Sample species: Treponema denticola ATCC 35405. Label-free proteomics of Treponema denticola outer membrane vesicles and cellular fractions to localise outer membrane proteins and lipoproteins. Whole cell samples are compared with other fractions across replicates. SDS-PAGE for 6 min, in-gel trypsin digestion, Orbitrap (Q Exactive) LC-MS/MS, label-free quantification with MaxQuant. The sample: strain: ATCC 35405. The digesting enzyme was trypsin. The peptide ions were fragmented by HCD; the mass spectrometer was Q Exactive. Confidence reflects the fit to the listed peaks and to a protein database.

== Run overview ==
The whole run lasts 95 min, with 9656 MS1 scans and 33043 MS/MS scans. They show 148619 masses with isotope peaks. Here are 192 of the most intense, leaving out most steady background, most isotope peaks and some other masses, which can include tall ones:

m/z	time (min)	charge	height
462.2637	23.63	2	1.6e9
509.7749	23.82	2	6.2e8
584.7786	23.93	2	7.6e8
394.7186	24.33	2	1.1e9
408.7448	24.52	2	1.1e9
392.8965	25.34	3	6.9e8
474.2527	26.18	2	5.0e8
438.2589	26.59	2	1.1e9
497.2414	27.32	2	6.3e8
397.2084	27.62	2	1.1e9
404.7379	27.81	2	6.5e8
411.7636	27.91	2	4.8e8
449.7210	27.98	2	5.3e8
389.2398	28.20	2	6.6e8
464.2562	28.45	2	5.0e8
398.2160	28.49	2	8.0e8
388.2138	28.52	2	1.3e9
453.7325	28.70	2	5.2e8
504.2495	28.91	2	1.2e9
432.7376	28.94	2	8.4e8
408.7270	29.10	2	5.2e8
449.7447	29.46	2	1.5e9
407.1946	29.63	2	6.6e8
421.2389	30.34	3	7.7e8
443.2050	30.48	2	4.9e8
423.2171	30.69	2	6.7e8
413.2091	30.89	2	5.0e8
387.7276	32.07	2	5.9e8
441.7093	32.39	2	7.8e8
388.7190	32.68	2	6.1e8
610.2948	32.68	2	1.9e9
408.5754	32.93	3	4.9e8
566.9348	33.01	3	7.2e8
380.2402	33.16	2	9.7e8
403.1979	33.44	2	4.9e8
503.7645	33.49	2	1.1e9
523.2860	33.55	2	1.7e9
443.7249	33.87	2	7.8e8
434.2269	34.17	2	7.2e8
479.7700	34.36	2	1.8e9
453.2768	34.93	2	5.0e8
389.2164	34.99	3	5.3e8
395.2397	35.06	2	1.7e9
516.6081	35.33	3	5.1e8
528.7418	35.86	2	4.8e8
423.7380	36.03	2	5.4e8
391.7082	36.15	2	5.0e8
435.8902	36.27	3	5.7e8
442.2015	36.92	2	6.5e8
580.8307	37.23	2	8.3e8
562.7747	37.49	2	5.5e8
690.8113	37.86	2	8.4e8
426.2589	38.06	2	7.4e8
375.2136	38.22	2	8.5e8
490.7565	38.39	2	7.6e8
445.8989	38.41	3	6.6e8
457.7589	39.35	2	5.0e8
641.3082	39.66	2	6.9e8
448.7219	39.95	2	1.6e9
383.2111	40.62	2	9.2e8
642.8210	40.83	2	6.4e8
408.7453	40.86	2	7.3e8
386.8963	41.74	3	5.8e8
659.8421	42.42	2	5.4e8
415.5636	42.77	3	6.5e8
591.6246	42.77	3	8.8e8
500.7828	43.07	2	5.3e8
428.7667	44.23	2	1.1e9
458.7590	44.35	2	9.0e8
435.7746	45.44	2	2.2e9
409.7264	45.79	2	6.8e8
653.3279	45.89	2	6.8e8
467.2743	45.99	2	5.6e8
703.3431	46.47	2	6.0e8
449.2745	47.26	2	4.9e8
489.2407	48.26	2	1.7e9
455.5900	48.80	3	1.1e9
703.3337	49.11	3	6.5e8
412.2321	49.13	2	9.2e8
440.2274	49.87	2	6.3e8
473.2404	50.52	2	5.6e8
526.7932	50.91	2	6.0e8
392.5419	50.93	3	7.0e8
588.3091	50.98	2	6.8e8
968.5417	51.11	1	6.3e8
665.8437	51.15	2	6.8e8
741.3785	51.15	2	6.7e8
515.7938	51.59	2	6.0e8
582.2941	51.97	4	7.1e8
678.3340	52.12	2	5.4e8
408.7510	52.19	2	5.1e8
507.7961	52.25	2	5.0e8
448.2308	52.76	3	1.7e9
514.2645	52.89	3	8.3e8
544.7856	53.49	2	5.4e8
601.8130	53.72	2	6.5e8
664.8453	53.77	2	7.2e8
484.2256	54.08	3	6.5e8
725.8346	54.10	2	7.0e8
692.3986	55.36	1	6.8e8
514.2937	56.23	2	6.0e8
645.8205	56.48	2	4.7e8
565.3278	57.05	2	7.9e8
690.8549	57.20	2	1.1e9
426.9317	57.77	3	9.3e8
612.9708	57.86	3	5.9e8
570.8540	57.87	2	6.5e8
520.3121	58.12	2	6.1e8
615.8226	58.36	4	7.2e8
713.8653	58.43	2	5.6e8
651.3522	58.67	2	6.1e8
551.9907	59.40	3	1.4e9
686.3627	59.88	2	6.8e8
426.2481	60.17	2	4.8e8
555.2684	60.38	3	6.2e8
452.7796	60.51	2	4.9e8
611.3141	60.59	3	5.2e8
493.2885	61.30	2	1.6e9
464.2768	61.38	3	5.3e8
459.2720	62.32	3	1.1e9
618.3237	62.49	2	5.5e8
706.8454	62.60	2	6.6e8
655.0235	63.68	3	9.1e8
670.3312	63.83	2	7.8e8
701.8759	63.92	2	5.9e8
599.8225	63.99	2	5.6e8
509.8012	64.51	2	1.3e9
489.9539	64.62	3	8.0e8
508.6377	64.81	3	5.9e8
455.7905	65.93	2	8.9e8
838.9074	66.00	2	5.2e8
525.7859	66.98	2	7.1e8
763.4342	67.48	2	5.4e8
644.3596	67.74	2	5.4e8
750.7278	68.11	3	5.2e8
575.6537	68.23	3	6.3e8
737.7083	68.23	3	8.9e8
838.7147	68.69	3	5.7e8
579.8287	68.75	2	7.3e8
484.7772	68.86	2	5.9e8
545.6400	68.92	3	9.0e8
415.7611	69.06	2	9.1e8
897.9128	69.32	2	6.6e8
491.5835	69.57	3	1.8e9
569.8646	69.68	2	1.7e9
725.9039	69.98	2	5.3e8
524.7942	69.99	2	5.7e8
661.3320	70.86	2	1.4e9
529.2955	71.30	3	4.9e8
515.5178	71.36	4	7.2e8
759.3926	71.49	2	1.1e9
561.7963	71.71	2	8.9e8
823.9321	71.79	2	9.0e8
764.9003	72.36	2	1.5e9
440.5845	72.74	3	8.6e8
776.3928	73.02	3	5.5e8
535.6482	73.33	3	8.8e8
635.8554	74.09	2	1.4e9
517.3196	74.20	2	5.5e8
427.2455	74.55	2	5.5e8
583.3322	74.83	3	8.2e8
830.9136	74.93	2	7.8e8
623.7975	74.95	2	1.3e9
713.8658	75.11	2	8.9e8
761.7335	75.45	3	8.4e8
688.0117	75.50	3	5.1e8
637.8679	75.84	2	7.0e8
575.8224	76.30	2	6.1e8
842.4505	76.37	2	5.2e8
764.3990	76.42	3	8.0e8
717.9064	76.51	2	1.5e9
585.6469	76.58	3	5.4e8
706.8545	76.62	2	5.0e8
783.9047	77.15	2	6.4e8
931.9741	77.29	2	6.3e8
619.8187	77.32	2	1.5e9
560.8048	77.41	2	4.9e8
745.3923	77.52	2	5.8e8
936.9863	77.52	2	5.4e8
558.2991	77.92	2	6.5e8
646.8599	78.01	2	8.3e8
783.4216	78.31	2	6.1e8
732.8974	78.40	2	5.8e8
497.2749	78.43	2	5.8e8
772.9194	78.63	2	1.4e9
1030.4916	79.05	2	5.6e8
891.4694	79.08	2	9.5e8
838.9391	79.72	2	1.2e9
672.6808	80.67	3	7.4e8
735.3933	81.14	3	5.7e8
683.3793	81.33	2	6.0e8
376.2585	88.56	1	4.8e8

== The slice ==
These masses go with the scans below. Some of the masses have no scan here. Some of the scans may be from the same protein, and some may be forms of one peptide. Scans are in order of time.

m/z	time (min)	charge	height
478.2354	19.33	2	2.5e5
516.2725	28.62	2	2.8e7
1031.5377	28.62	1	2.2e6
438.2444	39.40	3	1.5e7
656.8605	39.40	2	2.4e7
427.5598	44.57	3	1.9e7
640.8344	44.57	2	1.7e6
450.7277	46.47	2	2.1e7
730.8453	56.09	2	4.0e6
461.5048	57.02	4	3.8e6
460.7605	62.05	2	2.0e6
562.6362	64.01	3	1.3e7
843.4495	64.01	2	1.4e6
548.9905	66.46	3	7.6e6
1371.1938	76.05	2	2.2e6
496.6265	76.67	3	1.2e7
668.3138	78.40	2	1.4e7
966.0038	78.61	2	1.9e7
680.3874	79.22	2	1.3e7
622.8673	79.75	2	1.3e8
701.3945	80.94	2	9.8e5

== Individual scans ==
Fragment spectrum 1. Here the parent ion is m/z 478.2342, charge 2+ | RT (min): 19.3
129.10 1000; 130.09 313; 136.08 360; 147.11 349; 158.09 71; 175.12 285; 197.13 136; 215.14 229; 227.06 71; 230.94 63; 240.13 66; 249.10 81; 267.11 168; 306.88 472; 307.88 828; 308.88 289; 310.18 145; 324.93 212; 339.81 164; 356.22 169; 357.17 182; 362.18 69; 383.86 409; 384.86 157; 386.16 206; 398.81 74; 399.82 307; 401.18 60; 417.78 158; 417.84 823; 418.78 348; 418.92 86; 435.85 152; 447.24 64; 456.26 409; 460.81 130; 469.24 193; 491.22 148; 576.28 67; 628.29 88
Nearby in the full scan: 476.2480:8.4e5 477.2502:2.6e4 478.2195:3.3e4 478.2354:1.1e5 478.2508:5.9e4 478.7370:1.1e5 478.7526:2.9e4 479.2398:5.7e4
Best candidate: ELHEHYK
Probability: 0.95
Alternative assignments: none in contention
Protein: Adenylate/guanylate cyclase catalytic domain protein (TDE_0205, Q73R86)
Explained peaks:
- 147.11: y1
- 310.18: y2
- 447.24: y3
- 576.28: y4
- 357.17: y5++
- 129.10: y1-H2O
- 130.09: y1-NH3
- 362.18: b3-H2O
- 491.22: b4-H2O
- 628.29: b5-H2O
- 215.14: a2
- 136.08: imm Y

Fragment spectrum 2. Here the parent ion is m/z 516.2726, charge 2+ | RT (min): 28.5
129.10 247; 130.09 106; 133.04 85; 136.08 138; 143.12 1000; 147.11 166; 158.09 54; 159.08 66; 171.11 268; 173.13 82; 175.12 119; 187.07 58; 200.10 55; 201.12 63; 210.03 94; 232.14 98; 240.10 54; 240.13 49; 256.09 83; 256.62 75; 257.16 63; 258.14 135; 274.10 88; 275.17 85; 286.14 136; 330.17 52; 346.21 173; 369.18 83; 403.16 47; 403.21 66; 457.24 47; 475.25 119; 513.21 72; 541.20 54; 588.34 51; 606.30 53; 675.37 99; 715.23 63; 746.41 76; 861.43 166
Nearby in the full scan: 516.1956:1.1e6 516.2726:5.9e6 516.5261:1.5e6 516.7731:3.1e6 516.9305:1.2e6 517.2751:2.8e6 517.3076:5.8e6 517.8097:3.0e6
Best candidate: AVDASIEAQK
Probability: 0.99
Alternative assignments: none in contention
Protein: Adenylate/guanylate cyclase catalytic domain protein (TDE_0205, Q73R86)
Explained peaks:
- 147.11: y1
- 275.17: y2
- 346.21: y3
- 475.25: y4
- 588.34: y5
- 675.37: y6
- 746.41: y7
- 861.43: y8
- 171.11: b2
- 286.14: b3
- 129.10: y1-H2O
- 130.09: y1-NH3
- 257.16: y2-H2O
- 457.24: y4-H2O
- 143.12: a2
- 258.14: a3
- 159.08: int AS
- 173.13: int SI-CO
- 187.07: int DA
- 200.10: int AQ
- 201.12: int SI
- 256.09: int DAS-H2O
- 274.10: int DAS
- 330.17: int SIE

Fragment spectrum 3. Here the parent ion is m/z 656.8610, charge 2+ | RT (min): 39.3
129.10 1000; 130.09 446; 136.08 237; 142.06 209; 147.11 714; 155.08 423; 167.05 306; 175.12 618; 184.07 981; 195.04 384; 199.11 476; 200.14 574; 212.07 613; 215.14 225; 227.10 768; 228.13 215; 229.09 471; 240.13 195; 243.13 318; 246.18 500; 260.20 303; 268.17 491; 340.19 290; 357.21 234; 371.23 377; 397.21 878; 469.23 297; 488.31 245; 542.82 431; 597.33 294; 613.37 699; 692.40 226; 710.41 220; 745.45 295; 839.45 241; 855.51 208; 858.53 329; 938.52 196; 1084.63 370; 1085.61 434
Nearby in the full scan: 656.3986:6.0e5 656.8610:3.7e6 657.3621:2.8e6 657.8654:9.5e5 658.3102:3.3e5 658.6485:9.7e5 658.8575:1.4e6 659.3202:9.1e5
Best candidate: NNPEIEKIEVK
Probability: 0.95
Alternative assignments: none in contention
Protein: Adenylate/guanylate cyclase catalytic domain protein (TDE_0205, Q73R86)
Explained peaks:
- 147.11: y1
- 246.18: y2
- 488.31: y4
- 745.45: y6
- 858.53: y7
- 1084.63: y9
- 542.82: y9++
- 229.09: b2
- 129.10: y1-H2O
- 130.09: y1-NH3
- 357.21: y3-H2O
- 212.07: b2-NH3
- 340.19: int PEI
- 371.23: int IEK
- 469.23: int PEIE
- 597.33: int PEIEK
- 710.41: int PEIEKI

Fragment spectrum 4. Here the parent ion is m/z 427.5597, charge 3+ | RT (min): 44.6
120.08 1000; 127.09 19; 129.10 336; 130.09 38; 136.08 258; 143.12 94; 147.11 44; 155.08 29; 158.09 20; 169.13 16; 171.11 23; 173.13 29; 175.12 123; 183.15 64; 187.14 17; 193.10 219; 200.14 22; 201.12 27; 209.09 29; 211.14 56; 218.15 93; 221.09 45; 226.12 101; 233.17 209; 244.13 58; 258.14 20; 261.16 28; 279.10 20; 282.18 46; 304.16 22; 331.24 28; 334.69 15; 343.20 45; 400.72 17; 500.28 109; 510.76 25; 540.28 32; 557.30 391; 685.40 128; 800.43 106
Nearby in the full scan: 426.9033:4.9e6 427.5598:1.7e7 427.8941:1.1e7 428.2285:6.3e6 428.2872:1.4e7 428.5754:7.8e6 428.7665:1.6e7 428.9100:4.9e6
Best candidate: FLGYDKGPVER
Probability: 0.99
Alternative assignments: none in contention
Protein: Oligopeptide/dipeptide ABC transporter, permease protein (TDE_1070, F7ITG6)
Explained peaks:
- 175.12: y1
- 304.16: y2
- 500.28: y4
- 557.30: y5
- 685.40: y6
- 343.20: y6++
- 800.43: y7
- 400.72: y7++
- 510.76: y9++
- 261.16: b2
- 158.09: y1-NH3
- 540.28: y5-NH3
- 334.69: y6-NH3++
- 233.17: a2
- 127.09: int GP-CO
- 143.12: int LG-CO
- 155.08: int GP
- 171.11: int LG
- 193.10: int GY-CO
- 221.09: int GY
- 244.13: int DK
- 279.10: int YD
- 120.08: imm F
- 136.08: imm Y

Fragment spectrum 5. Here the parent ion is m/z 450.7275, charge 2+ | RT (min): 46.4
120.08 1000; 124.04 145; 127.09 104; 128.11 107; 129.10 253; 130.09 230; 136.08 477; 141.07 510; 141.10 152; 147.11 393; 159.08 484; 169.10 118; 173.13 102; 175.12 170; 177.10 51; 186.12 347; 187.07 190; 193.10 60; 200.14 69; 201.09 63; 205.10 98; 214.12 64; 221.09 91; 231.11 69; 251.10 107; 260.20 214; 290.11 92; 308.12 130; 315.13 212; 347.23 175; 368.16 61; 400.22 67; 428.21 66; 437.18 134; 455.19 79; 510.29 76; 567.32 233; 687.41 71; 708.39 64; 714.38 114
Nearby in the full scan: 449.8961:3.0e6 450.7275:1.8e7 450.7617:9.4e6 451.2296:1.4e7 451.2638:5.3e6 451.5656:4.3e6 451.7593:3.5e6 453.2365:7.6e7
Best candidate: GEFGYSIK
Probability: 0.99
Alternative assignments: none in contention
Protein: Oligopeptide/dipeptide ABC transporter, permease protein (TDE_1070, F7ITG6)
Explained peaks:
- 147.11: y1
- 260.20: y2
- 347.23: y3
- 510.29: y4
- 567.32: y5
- 714.38: y6
- 187.07: b2
- 129.10: y1-H2O
- 130.09: y1-NH3
- 159.08: a2
- 177.10: int FG-CO
- 193.10: int GY-CO
- 205.10: int FG
- 221.09: int GY
- 251.10: int YS
- 290.11: int GYS-H2O
- 308.12: int GYS
- 368.16: int FGY
- 455.19: int FGYS
- 120.08: imm F
- 136.08: imm Y

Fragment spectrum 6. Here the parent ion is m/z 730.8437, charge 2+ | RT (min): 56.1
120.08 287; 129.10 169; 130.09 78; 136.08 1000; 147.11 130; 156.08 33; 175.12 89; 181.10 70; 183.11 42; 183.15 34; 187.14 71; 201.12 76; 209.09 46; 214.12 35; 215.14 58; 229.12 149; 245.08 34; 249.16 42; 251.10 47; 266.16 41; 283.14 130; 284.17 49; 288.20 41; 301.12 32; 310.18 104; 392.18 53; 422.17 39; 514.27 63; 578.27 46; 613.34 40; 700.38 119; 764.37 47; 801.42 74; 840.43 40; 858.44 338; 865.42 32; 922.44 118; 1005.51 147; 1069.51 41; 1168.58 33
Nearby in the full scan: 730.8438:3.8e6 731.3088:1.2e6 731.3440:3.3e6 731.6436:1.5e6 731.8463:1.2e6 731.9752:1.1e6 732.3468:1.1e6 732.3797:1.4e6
Best candidate: LDYFGTSVNM(+15.99)AAR
Probability: 0.99
Alternative assignments: none in contention
Protein: Adenylate/guanylate cyclase catalytic domain protein (TDE_0205, Q73R86)
Explained peaks:
- 175.12: y1
- 578.27: y5
- 764.37: y7
- 865.42: y8
- 922.44: y9
- 1069.51: y10
- 229.12: b2
- 392.18: b3
- 514.27: y5-CH4SO
- 613.34: y6-CH4SO
- 700.38: y7-CH4SO
- 801.42: y8-CH4SO
- 858.44: y9-CH4SO
- 1005.51: y10-CH4SO
- 1168.58: y11-CH4SO
- 201.12: a2
- 214.12: int VN
- 120.08: imm F
- 136.08: imm Y

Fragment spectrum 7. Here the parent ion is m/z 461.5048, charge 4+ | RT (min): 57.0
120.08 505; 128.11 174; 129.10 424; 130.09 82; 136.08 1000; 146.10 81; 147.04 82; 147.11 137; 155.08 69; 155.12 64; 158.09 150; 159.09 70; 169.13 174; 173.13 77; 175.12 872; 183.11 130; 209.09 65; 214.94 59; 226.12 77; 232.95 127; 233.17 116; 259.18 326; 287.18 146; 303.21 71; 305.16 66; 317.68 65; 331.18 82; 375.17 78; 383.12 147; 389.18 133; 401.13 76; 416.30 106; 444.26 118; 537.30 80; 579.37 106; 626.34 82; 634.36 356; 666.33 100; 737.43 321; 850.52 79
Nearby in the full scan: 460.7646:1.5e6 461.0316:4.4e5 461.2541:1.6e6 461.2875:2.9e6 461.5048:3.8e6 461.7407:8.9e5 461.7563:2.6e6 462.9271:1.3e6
Best candidate: YNKPVNEFIGTYIKR picked at isotope +1
Probability: 0.90
Alternative assignments: none in contention
Protein: Oligopeptide/dipeptide ABC transporter, permease protein (TDE_1070, F7ITG6)
Explained peaks:
- 175.12: y1
- 303.21: y2
- 416.30: y3
- 579.37: y4
- 737.43: y6
- 850.52: y7
- 158.09: y1-NH3
- 389.18: b3-NH3
- 120.08: imm F
- 136.08: imm Y

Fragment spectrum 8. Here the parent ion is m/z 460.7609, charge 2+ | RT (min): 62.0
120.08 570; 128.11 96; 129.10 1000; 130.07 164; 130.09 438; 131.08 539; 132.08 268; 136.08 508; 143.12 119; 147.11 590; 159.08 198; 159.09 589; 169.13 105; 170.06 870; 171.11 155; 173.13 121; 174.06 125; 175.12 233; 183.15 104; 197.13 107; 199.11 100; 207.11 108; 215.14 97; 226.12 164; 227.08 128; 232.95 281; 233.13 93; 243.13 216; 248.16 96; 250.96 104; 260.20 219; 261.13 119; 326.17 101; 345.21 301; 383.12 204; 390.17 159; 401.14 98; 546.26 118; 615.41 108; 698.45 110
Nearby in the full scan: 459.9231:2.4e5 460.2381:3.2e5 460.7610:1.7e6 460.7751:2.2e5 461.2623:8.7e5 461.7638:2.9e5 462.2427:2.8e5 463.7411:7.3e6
Best candidate: SAM(+15.99)IEILK
Probability: 0.99
Alternative assignments: none in contention
Protein: Oligopeptide/dipeptide ABC transporter, permease protein (TDE_1070, F7ITG6)
Explained peaks:
- 147.11: y1
- 260.20: y2
- 615.41: y5
- 159.08: b2
- 129.10: y1-H2O
- 130.09: y1-NH3
- 698.45: y6-CH4SO
- 131.08: a2
- 390.17: int M(+15.99)IE

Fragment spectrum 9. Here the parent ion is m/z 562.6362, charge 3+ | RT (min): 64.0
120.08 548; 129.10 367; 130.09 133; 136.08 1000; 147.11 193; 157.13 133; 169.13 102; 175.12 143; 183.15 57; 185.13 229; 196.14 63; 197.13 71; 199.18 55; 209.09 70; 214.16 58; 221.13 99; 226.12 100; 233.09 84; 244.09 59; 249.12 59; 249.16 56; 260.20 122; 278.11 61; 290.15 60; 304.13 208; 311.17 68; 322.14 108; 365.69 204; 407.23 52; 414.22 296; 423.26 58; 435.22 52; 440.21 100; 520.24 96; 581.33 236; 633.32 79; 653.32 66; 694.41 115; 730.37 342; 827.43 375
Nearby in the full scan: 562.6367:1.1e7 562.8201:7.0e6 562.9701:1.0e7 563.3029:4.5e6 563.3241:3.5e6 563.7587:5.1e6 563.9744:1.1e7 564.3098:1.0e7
Best candidate: YNKPVNEFIGTYIK
Probability: 0.90
Alternative assignments: none in contention
Protein: Oligopeptide/dipeptide ABC transporter, permease protein (TDE_1070, F7ITG6)
Explained peaks:
- 147.11: y1
- 260.20: y2
- 423.26: y3
- 581.33: y5
- 694.41: y6
- 278.11: b2
- 129.10: y1-H2O
- 130.09: y1-NH3
- 304.13: int GTY-H2O
- 311.17: int PVN
- 322.14: int GTY
- 435.22: int IGTY
- 440.21: int PVNE
- 120.08: imm F
- 136.08: imm Y

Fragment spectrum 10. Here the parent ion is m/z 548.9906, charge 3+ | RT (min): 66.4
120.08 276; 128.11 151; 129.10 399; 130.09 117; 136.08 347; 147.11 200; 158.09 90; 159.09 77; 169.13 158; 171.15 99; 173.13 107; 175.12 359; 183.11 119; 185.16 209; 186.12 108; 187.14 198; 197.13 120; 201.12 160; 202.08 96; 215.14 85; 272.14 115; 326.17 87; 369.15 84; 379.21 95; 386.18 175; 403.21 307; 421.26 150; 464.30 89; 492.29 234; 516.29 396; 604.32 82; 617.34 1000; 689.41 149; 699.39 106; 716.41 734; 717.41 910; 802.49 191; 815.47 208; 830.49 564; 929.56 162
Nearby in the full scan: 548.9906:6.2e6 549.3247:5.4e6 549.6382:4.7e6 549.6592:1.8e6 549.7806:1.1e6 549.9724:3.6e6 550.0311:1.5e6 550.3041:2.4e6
Best candidate: IGIHAGPALVVTLNNR
Probability: 0.99
Alternative assignments: none in contention
Protein: Adenylate/guanylate cyclase catalytic domain protein (TDE_0205, Q73R86)
Explained peaks:
- 175.12: y1
- 403.21: y3
- 516.29: y4
- 617.34: y5
- 716.41: y6
- 815.47: y7
- 421.26: b4
- 492.29: b5
- 717.41: b8
- 830.49: b9
- 929.56: b10
- 158.09: y1-NH3
- 272.14: y2-NH3
- 386.18: y3-NH3
- 699.39: b8-H2O
- 464.30: a5
- 689.41: a8
- 802.49: a9
- 173.13: int VT-CO
- 183.11: int VT-H2O
- 187.14: int TL-CO
- 197.13: int TL-H2O
- 201.12: int VT
- 215.14: int TL
- 379.21: int GIHA

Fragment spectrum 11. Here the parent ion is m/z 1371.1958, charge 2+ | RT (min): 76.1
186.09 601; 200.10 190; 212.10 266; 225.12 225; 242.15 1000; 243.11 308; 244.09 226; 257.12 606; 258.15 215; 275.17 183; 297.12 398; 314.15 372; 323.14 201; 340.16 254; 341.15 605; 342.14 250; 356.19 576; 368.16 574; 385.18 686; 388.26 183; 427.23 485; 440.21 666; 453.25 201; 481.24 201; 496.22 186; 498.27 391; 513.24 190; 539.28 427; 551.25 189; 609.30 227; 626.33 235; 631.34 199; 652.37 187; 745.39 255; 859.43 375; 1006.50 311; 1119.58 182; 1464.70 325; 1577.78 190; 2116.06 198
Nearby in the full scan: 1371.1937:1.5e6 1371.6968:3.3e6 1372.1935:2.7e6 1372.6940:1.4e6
Best candidate: IQNAAQPNEVVISEELFNNNEIQK
Probability: 0.99
Alternative assignments: none in contention
Protein: Adenylate/guanylate cyclase catalytic domain protein (TDE_0205, Q73R86)
Explained peaks:
- 275.17: y2
- 388.26: y3
- 631.34: y5
- 745.39: y6
- 859.43: y7
- 1006.50: y8
- 1119.58: y9
- 1464.70: y12
- 1577.78: y13
- 2116.06: y18
- 242.15: b2
- 356.19: b3
- 427.23: b4
- 498.27: b5
- 626.33: b6
- 258.15: y2-NH3
- 225.12: b2-NH3
- 481.24: b5-NH3
- 609.30: b6-NH3
- 186.09: int NA
- 200.10: int AQ
- 212.10: int PN
- 243.11: int QN
- 244.09: int NE
- 257.12: int NAA
- 314.15: int QNA
- 323.14: int PNE-H2O
- 340.16: int QPN
- 341.15: int PNE
- 385.18: int QNAA
- 440.21: int PNEV
- 539.28: int PNEVV
- 652.37: int PNEVVI

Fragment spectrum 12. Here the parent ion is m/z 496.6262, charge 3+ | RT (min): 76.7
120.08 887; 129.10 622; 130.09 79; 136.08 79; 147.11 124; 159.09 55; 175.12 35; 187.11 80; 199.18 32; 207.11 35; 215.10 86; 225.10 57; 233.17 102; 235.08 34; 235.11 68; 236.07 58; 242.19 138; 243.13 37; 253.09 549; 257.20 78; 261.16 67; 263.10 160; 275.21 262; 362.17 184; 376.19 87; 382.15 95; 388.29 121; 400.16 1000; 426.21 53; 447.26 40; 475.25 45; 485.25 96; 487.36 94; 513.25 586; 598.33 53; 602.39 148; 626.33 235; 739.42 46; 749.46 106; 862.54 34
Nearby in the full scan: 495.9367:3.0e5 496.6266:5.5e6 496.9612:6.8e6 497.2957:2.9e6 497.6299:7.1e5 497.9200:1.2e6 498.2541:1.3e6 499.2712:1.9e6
Best candidate: DHFIILFDVIKK
Probability: 0.99
Alternative assignments: none in contention
Protein: Adenylate/guanylate cyclase catalytic domain protein (TDE_0205, Q73R86)
Explained peaks:
- 147.11: y1
- 275.21: y2
- 388.29: y3
- 487.36: y4
- 602.39: y5
- 749.46: y6
- 862.54: y7
- 253.09: b2
- 400.16: b3
- 513.25: b4
- 626.33: b5
- 739.42: b6
- 129.10: y1-H2O
- 130.09: y1-NH3
- 257.20: y2-H2O
- 235.08: b2-H2O
- 382.15: b3-H2O
- 598.33: b10-H2O++
- 225.10: a2
- 485.25: a4
- 187.11: int DV-CO
- 215.10: int DV
- 233.17: int FI-CO
- 235.11: int FD-CO
- 242.19: int IK
- 261.16: int FI
- 263.10: int FD
- 362.17: int FDV
- 376.19: int LFD
- 475.25: int LFDV
- 120.08: imm F

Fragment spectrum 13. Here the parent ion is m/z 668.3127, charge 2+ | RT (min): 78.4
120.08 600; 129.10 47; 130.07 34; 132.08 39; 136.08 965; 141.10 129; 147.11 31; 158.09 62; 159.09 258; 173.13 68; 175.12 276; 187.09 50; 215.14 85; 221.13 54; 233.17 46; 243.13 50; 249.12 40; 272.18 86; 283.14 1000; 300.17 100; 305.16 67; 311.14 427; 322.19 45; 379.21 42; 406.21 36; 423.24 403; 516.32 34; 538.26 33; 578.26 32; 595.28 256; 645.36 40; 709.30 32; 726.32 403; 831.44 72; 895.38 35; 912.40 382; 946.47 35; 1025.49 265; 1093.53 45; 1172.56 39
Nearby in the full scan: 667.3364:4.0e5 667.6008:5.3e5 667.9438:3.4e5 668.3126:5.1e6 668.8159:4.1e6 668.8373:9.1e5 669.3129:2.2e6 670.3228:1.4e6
Best candidate: YFLWMGDTFR
Probability: 0.99
Alternative assignments: none in contention
Protein: Oligopeptide/dipeptide ABC transporter, permease protein (TDE_1070, F7ITG6)
Explained peaks:
- 175.12: y1
- 322.19: y2
- 423.24: y3
- 538.26: y4
- 595.28: y5
- 726.32: y6
- 912.40: y7
- 1025.49: y8
- 1172.56: y9
- 311.14: b2
- 158.09: y1-NH3
- 305.16: y2-NH3
- 578.26: y5-NH3
- 709.30: y6-NH3
- 406.21: b3-H2O
- 895.38: b7-H2O
- 283.14: a2
- 221.13: int TF-CO
- 249.12: int TF
- 272.18: int LW-CO
- 300.17: int LW
- 120.08: imm F
- 136.08: imm Y
- 159.09: imm W

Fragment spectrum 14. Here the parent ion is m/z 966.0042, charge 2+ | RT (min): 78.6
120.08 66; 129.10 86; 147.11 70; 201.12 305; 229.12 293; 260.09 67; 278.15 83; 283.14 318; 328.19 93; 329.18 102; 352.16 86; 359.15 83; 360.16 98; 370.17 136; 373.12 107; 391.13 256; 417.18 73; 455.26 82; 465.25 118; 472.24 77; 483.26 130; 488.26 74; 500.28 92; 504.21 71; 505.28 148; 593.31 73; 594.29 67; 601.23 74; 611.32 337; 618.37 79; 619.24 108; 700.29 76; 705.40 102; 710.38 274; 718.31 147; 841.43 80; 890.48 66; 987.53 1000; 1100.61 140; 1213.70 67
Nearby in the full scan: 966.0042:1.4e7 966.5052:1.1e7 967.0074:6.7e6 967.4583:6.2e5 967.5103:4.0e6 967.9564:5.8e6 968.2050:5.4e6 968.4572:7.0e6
Best candidate: DLMGSDVLIPGQSLQVMK
Probability: 0.99
Alternative assignments: none in contention
Protein: Adenylate/guanylate cyclase catalytic domain protein (TDE_0205, Q73R86)
Explained peaks:
- 147.11: y1
- 278.15: y2
- 505.28: y4
- 618.37: y5
- 705.40: y6
- 890.48: y8
- 987.53: y9
- 1100.61: y10
- 1213.70: y11
- 229.12: b2
- 360.16: b3
- 417.18: b4
- 504.21: b5
- 619.24: b6
- 718.31: b7
- 129.10: y1-H2O
- 601.23: b6-H2O
- 201.12: a2
- 260.09: int GSD
- 283.14: int PGQ
- 328.19: int DVL
- 329.18: int QSL
- 359.15: int GSDV
- 370.17: int PGQS
- 391.13: int MGSD
- 483.26: int PGQSL
- 611.32: int PGQSLQ

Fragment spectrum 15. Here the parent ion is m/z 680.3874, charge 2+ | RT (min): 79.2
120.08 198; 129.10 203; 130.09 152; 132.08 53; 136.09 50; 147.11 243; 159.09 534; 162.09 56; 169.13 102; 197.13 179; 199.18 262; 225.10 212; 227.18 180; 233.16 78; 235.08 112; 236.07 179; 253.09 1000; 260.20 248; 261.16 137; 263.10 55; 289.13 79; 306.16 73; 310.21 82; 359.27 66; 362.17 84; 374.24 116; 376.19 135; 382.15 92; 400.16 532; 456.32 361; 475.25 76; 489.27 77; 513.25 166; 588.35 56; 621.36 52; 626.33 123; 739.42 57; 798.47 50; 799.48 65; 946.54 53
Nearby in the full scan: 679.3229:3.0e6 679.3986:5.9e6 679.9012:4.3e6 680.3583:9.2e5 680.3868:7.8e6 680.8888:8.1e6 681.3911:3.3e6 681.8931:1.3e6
Relative to scan 12, the neutral mass is about 128.10 Da lighter. Recurring here: scan 12's b2, b3, b4, b5, b6 and y1. Shifted by that mass: that scan's y3 to 260.20 (y2 here), y4 to 359.27 (y3 here), y6 to 621.36 (y5 here).
Best candidate: DHFIILFDVIK
Probability: 0.99
Alternative assignments: none in contention
Protein: Adenylate/guanylate cyclase catalytic domain protein (TDE_0205, Q73R86)
Explained peaks:
- 147.11: y1
- 260.20: y2
- 359.27: y3
- 621.36: y5
- 253.09: b2
- 400.16: b3
- 513.25: b4
- 626.33: b5
- 739.42: b6
- 129.10: y1-H2O
- 130.09: y1-NH3
- 235.08: b2-H2O
- 382.15: b3-H2O
- 225.10: a2
- 199.18: int II-CO
- 227.18: int II
- 233.16: int FI-CO
- 261.16: int FI
- 263.10: int FD
- 362.17: int FDV
- 374.24: int FII
- 376.19: int LFD
- 475.25: int LFDV
- 489.27: int ILFD
- 120.08: imm F

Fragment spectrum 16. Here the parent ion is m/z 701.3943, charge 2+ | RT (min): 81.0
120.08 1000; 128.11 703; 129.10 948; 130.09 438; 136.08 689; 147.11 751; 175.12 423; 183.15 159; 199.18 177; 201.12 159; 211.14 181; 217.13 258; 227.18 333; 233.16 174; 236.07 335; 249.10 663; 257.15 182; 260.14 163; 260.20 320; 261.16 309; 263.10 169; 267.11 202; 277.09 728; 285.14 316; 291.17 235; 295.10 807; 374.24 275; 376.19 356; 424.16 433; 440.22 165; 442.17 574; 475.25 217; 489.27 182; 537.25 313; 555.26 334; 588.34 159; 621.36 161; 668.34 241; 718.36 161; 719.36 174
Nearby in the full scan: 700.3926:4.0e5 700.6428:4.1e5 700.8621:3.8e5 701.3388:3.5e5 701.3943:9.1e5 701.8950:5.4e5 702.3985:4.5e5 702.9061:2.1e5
Best candidate: (+42.01)-DHFIILFDVIK
Probability: 0.45
Alternative assignments: other (confidence 0.55)
Protein: Adenylate/guanylate cyclase catalytic domain protein (TDE_0205, Q73R86), if the peptide is right
Explained peaks:
- 147.11: y1
- 260.20: y2
- 621.36: y5
- 295.10: b2
- 442.17: b3
- 555.26: b4
- 668.34: b5
- 129.10: y1-H2O
- 130.09: y1-NH3
- 277.09: b2-H2O
- 424.16: b3-H2O
- 537.25: b4-H2O
- 267.11: a2
- 199.18: int II-CO
- 227.18: int II
- 233.16: int FI-CO
- 261.16: int FI
- 263.10: int FD
- 374.24: int FII
- 376.19: int LFD
- 475.25: int LFDV
- 489.27: int ILFD
- 120.08: imm F

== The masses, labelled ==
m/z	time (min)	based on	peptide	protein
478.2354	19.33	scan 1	ELHEHYK	Adenylate/guanylate cyclase catalytic domain protein (Q73R86)
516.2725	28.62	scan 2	AVDASIEAQK	Adenylate/guanylate cyclase catalytic domain protein (Q73R86)
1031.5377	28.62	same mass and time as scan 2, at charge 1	AVDASIEAQK	Adenylate/guanylate cyclase catalytic domain protein (Q73R86)
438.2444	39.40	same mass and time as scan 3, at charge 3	NNPEIEKIEVK	Adenylate/guanylate cyclase catalytic domain protein (Q73R86)
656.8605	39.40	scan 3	NNPEIEKIEVK	Adenylate/guanylate cyclase catalytic domain protein (Q73R86)
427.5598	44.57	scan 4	FLGYDKGPVER	Oligopeptide/dipeptide ABC transporter, permease protein (F7ITG6)
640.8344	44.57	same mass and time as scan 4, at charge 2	FLGYDKGPVER	Oligopeptide/dipeptide ABC transporter, permease protein (F7ITG6)
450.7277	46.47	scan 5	GEFGYSIK	Oligopeptide/dipeptide ABC transporter, permease protein (F7ITG6)
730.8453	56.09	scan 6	LDYFGTSVNM(+15.99)AAR	Adenylate/guanylate cyclase catalytic domain protein (Q73R86)
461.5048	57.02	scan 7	YNKPVNEFIGTYIKR picked at isotope +1	Oligopeptide/dipeptide ABC transporter, permease protein (F7ITG6)
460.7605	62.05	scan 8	SAM(+15.99)IEILK	Oligopeptide/dipeptide ABC transporter, permease protein (F7ITG6)
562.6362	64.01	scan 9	YNKPVNEFIGTYIK	Oligopeptide/dipeptide ABC transporter, permease protein (F7ITG6)
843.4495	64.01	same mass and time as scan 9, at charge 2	YNKPVNEFIGTYIK	Oligopeptide/dipeptide ABC transporter, permease protein (F7ITG6)
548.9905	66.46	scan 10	IGIHAGPALVVTLNNR	Adenylate/guanylate cyclase catalytic domain protein (Q73R86)
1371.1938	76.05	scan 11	IQNAAQPNEVVISEELFNNNEIQK	Adenylate/guanylate cyclase catalytic domain protein (Q73R86)
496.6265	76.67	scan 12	DHFIILFDVIKK	Adenylate/guanylate cyclase catalytic domain protein (Q73R86)
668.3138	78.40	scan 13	YFLWMGDTFR	Oligopeptide/dipeptide ABC transporter, permease protein (F7ITG6)
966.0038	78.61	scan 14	DLMGSDVLIPGQSLQVMK	Adenylate/guanylate cyclase catalytic domain protein (Q73R86)
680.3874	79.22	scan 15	DHFIILFDVIK	Adenylate/guanylate cyclase catalytic domain protein (Q73R86)
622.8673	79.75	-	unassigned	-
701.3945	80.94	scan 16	(+42.01)-DHFIILFDVIK (only a guess)	Adenylate/guanylate cyclase catalytic domain protein (Q73R86), if the peptide is right

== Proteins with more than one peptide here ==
- Scans 1, 2, 3, 6, 10, 11, 12, 14 and 15: 9 peptides of Adenylate/guanylate cyclase catalytic domain protein (TDE_0205, Q73R86). These scans cover residues 162-179, 208-219 and 242-322 of its 354 residues. Scan 16 may belong here too.
- Scans 4, 5, 7, 8, 9 and 13: 6 peptides of Oligopeptide/dipeptide ABC transporter, permease protein (TDE_1070, F7ITG6). These scans cover residues 80-123 and 227-234 of its 341 residues.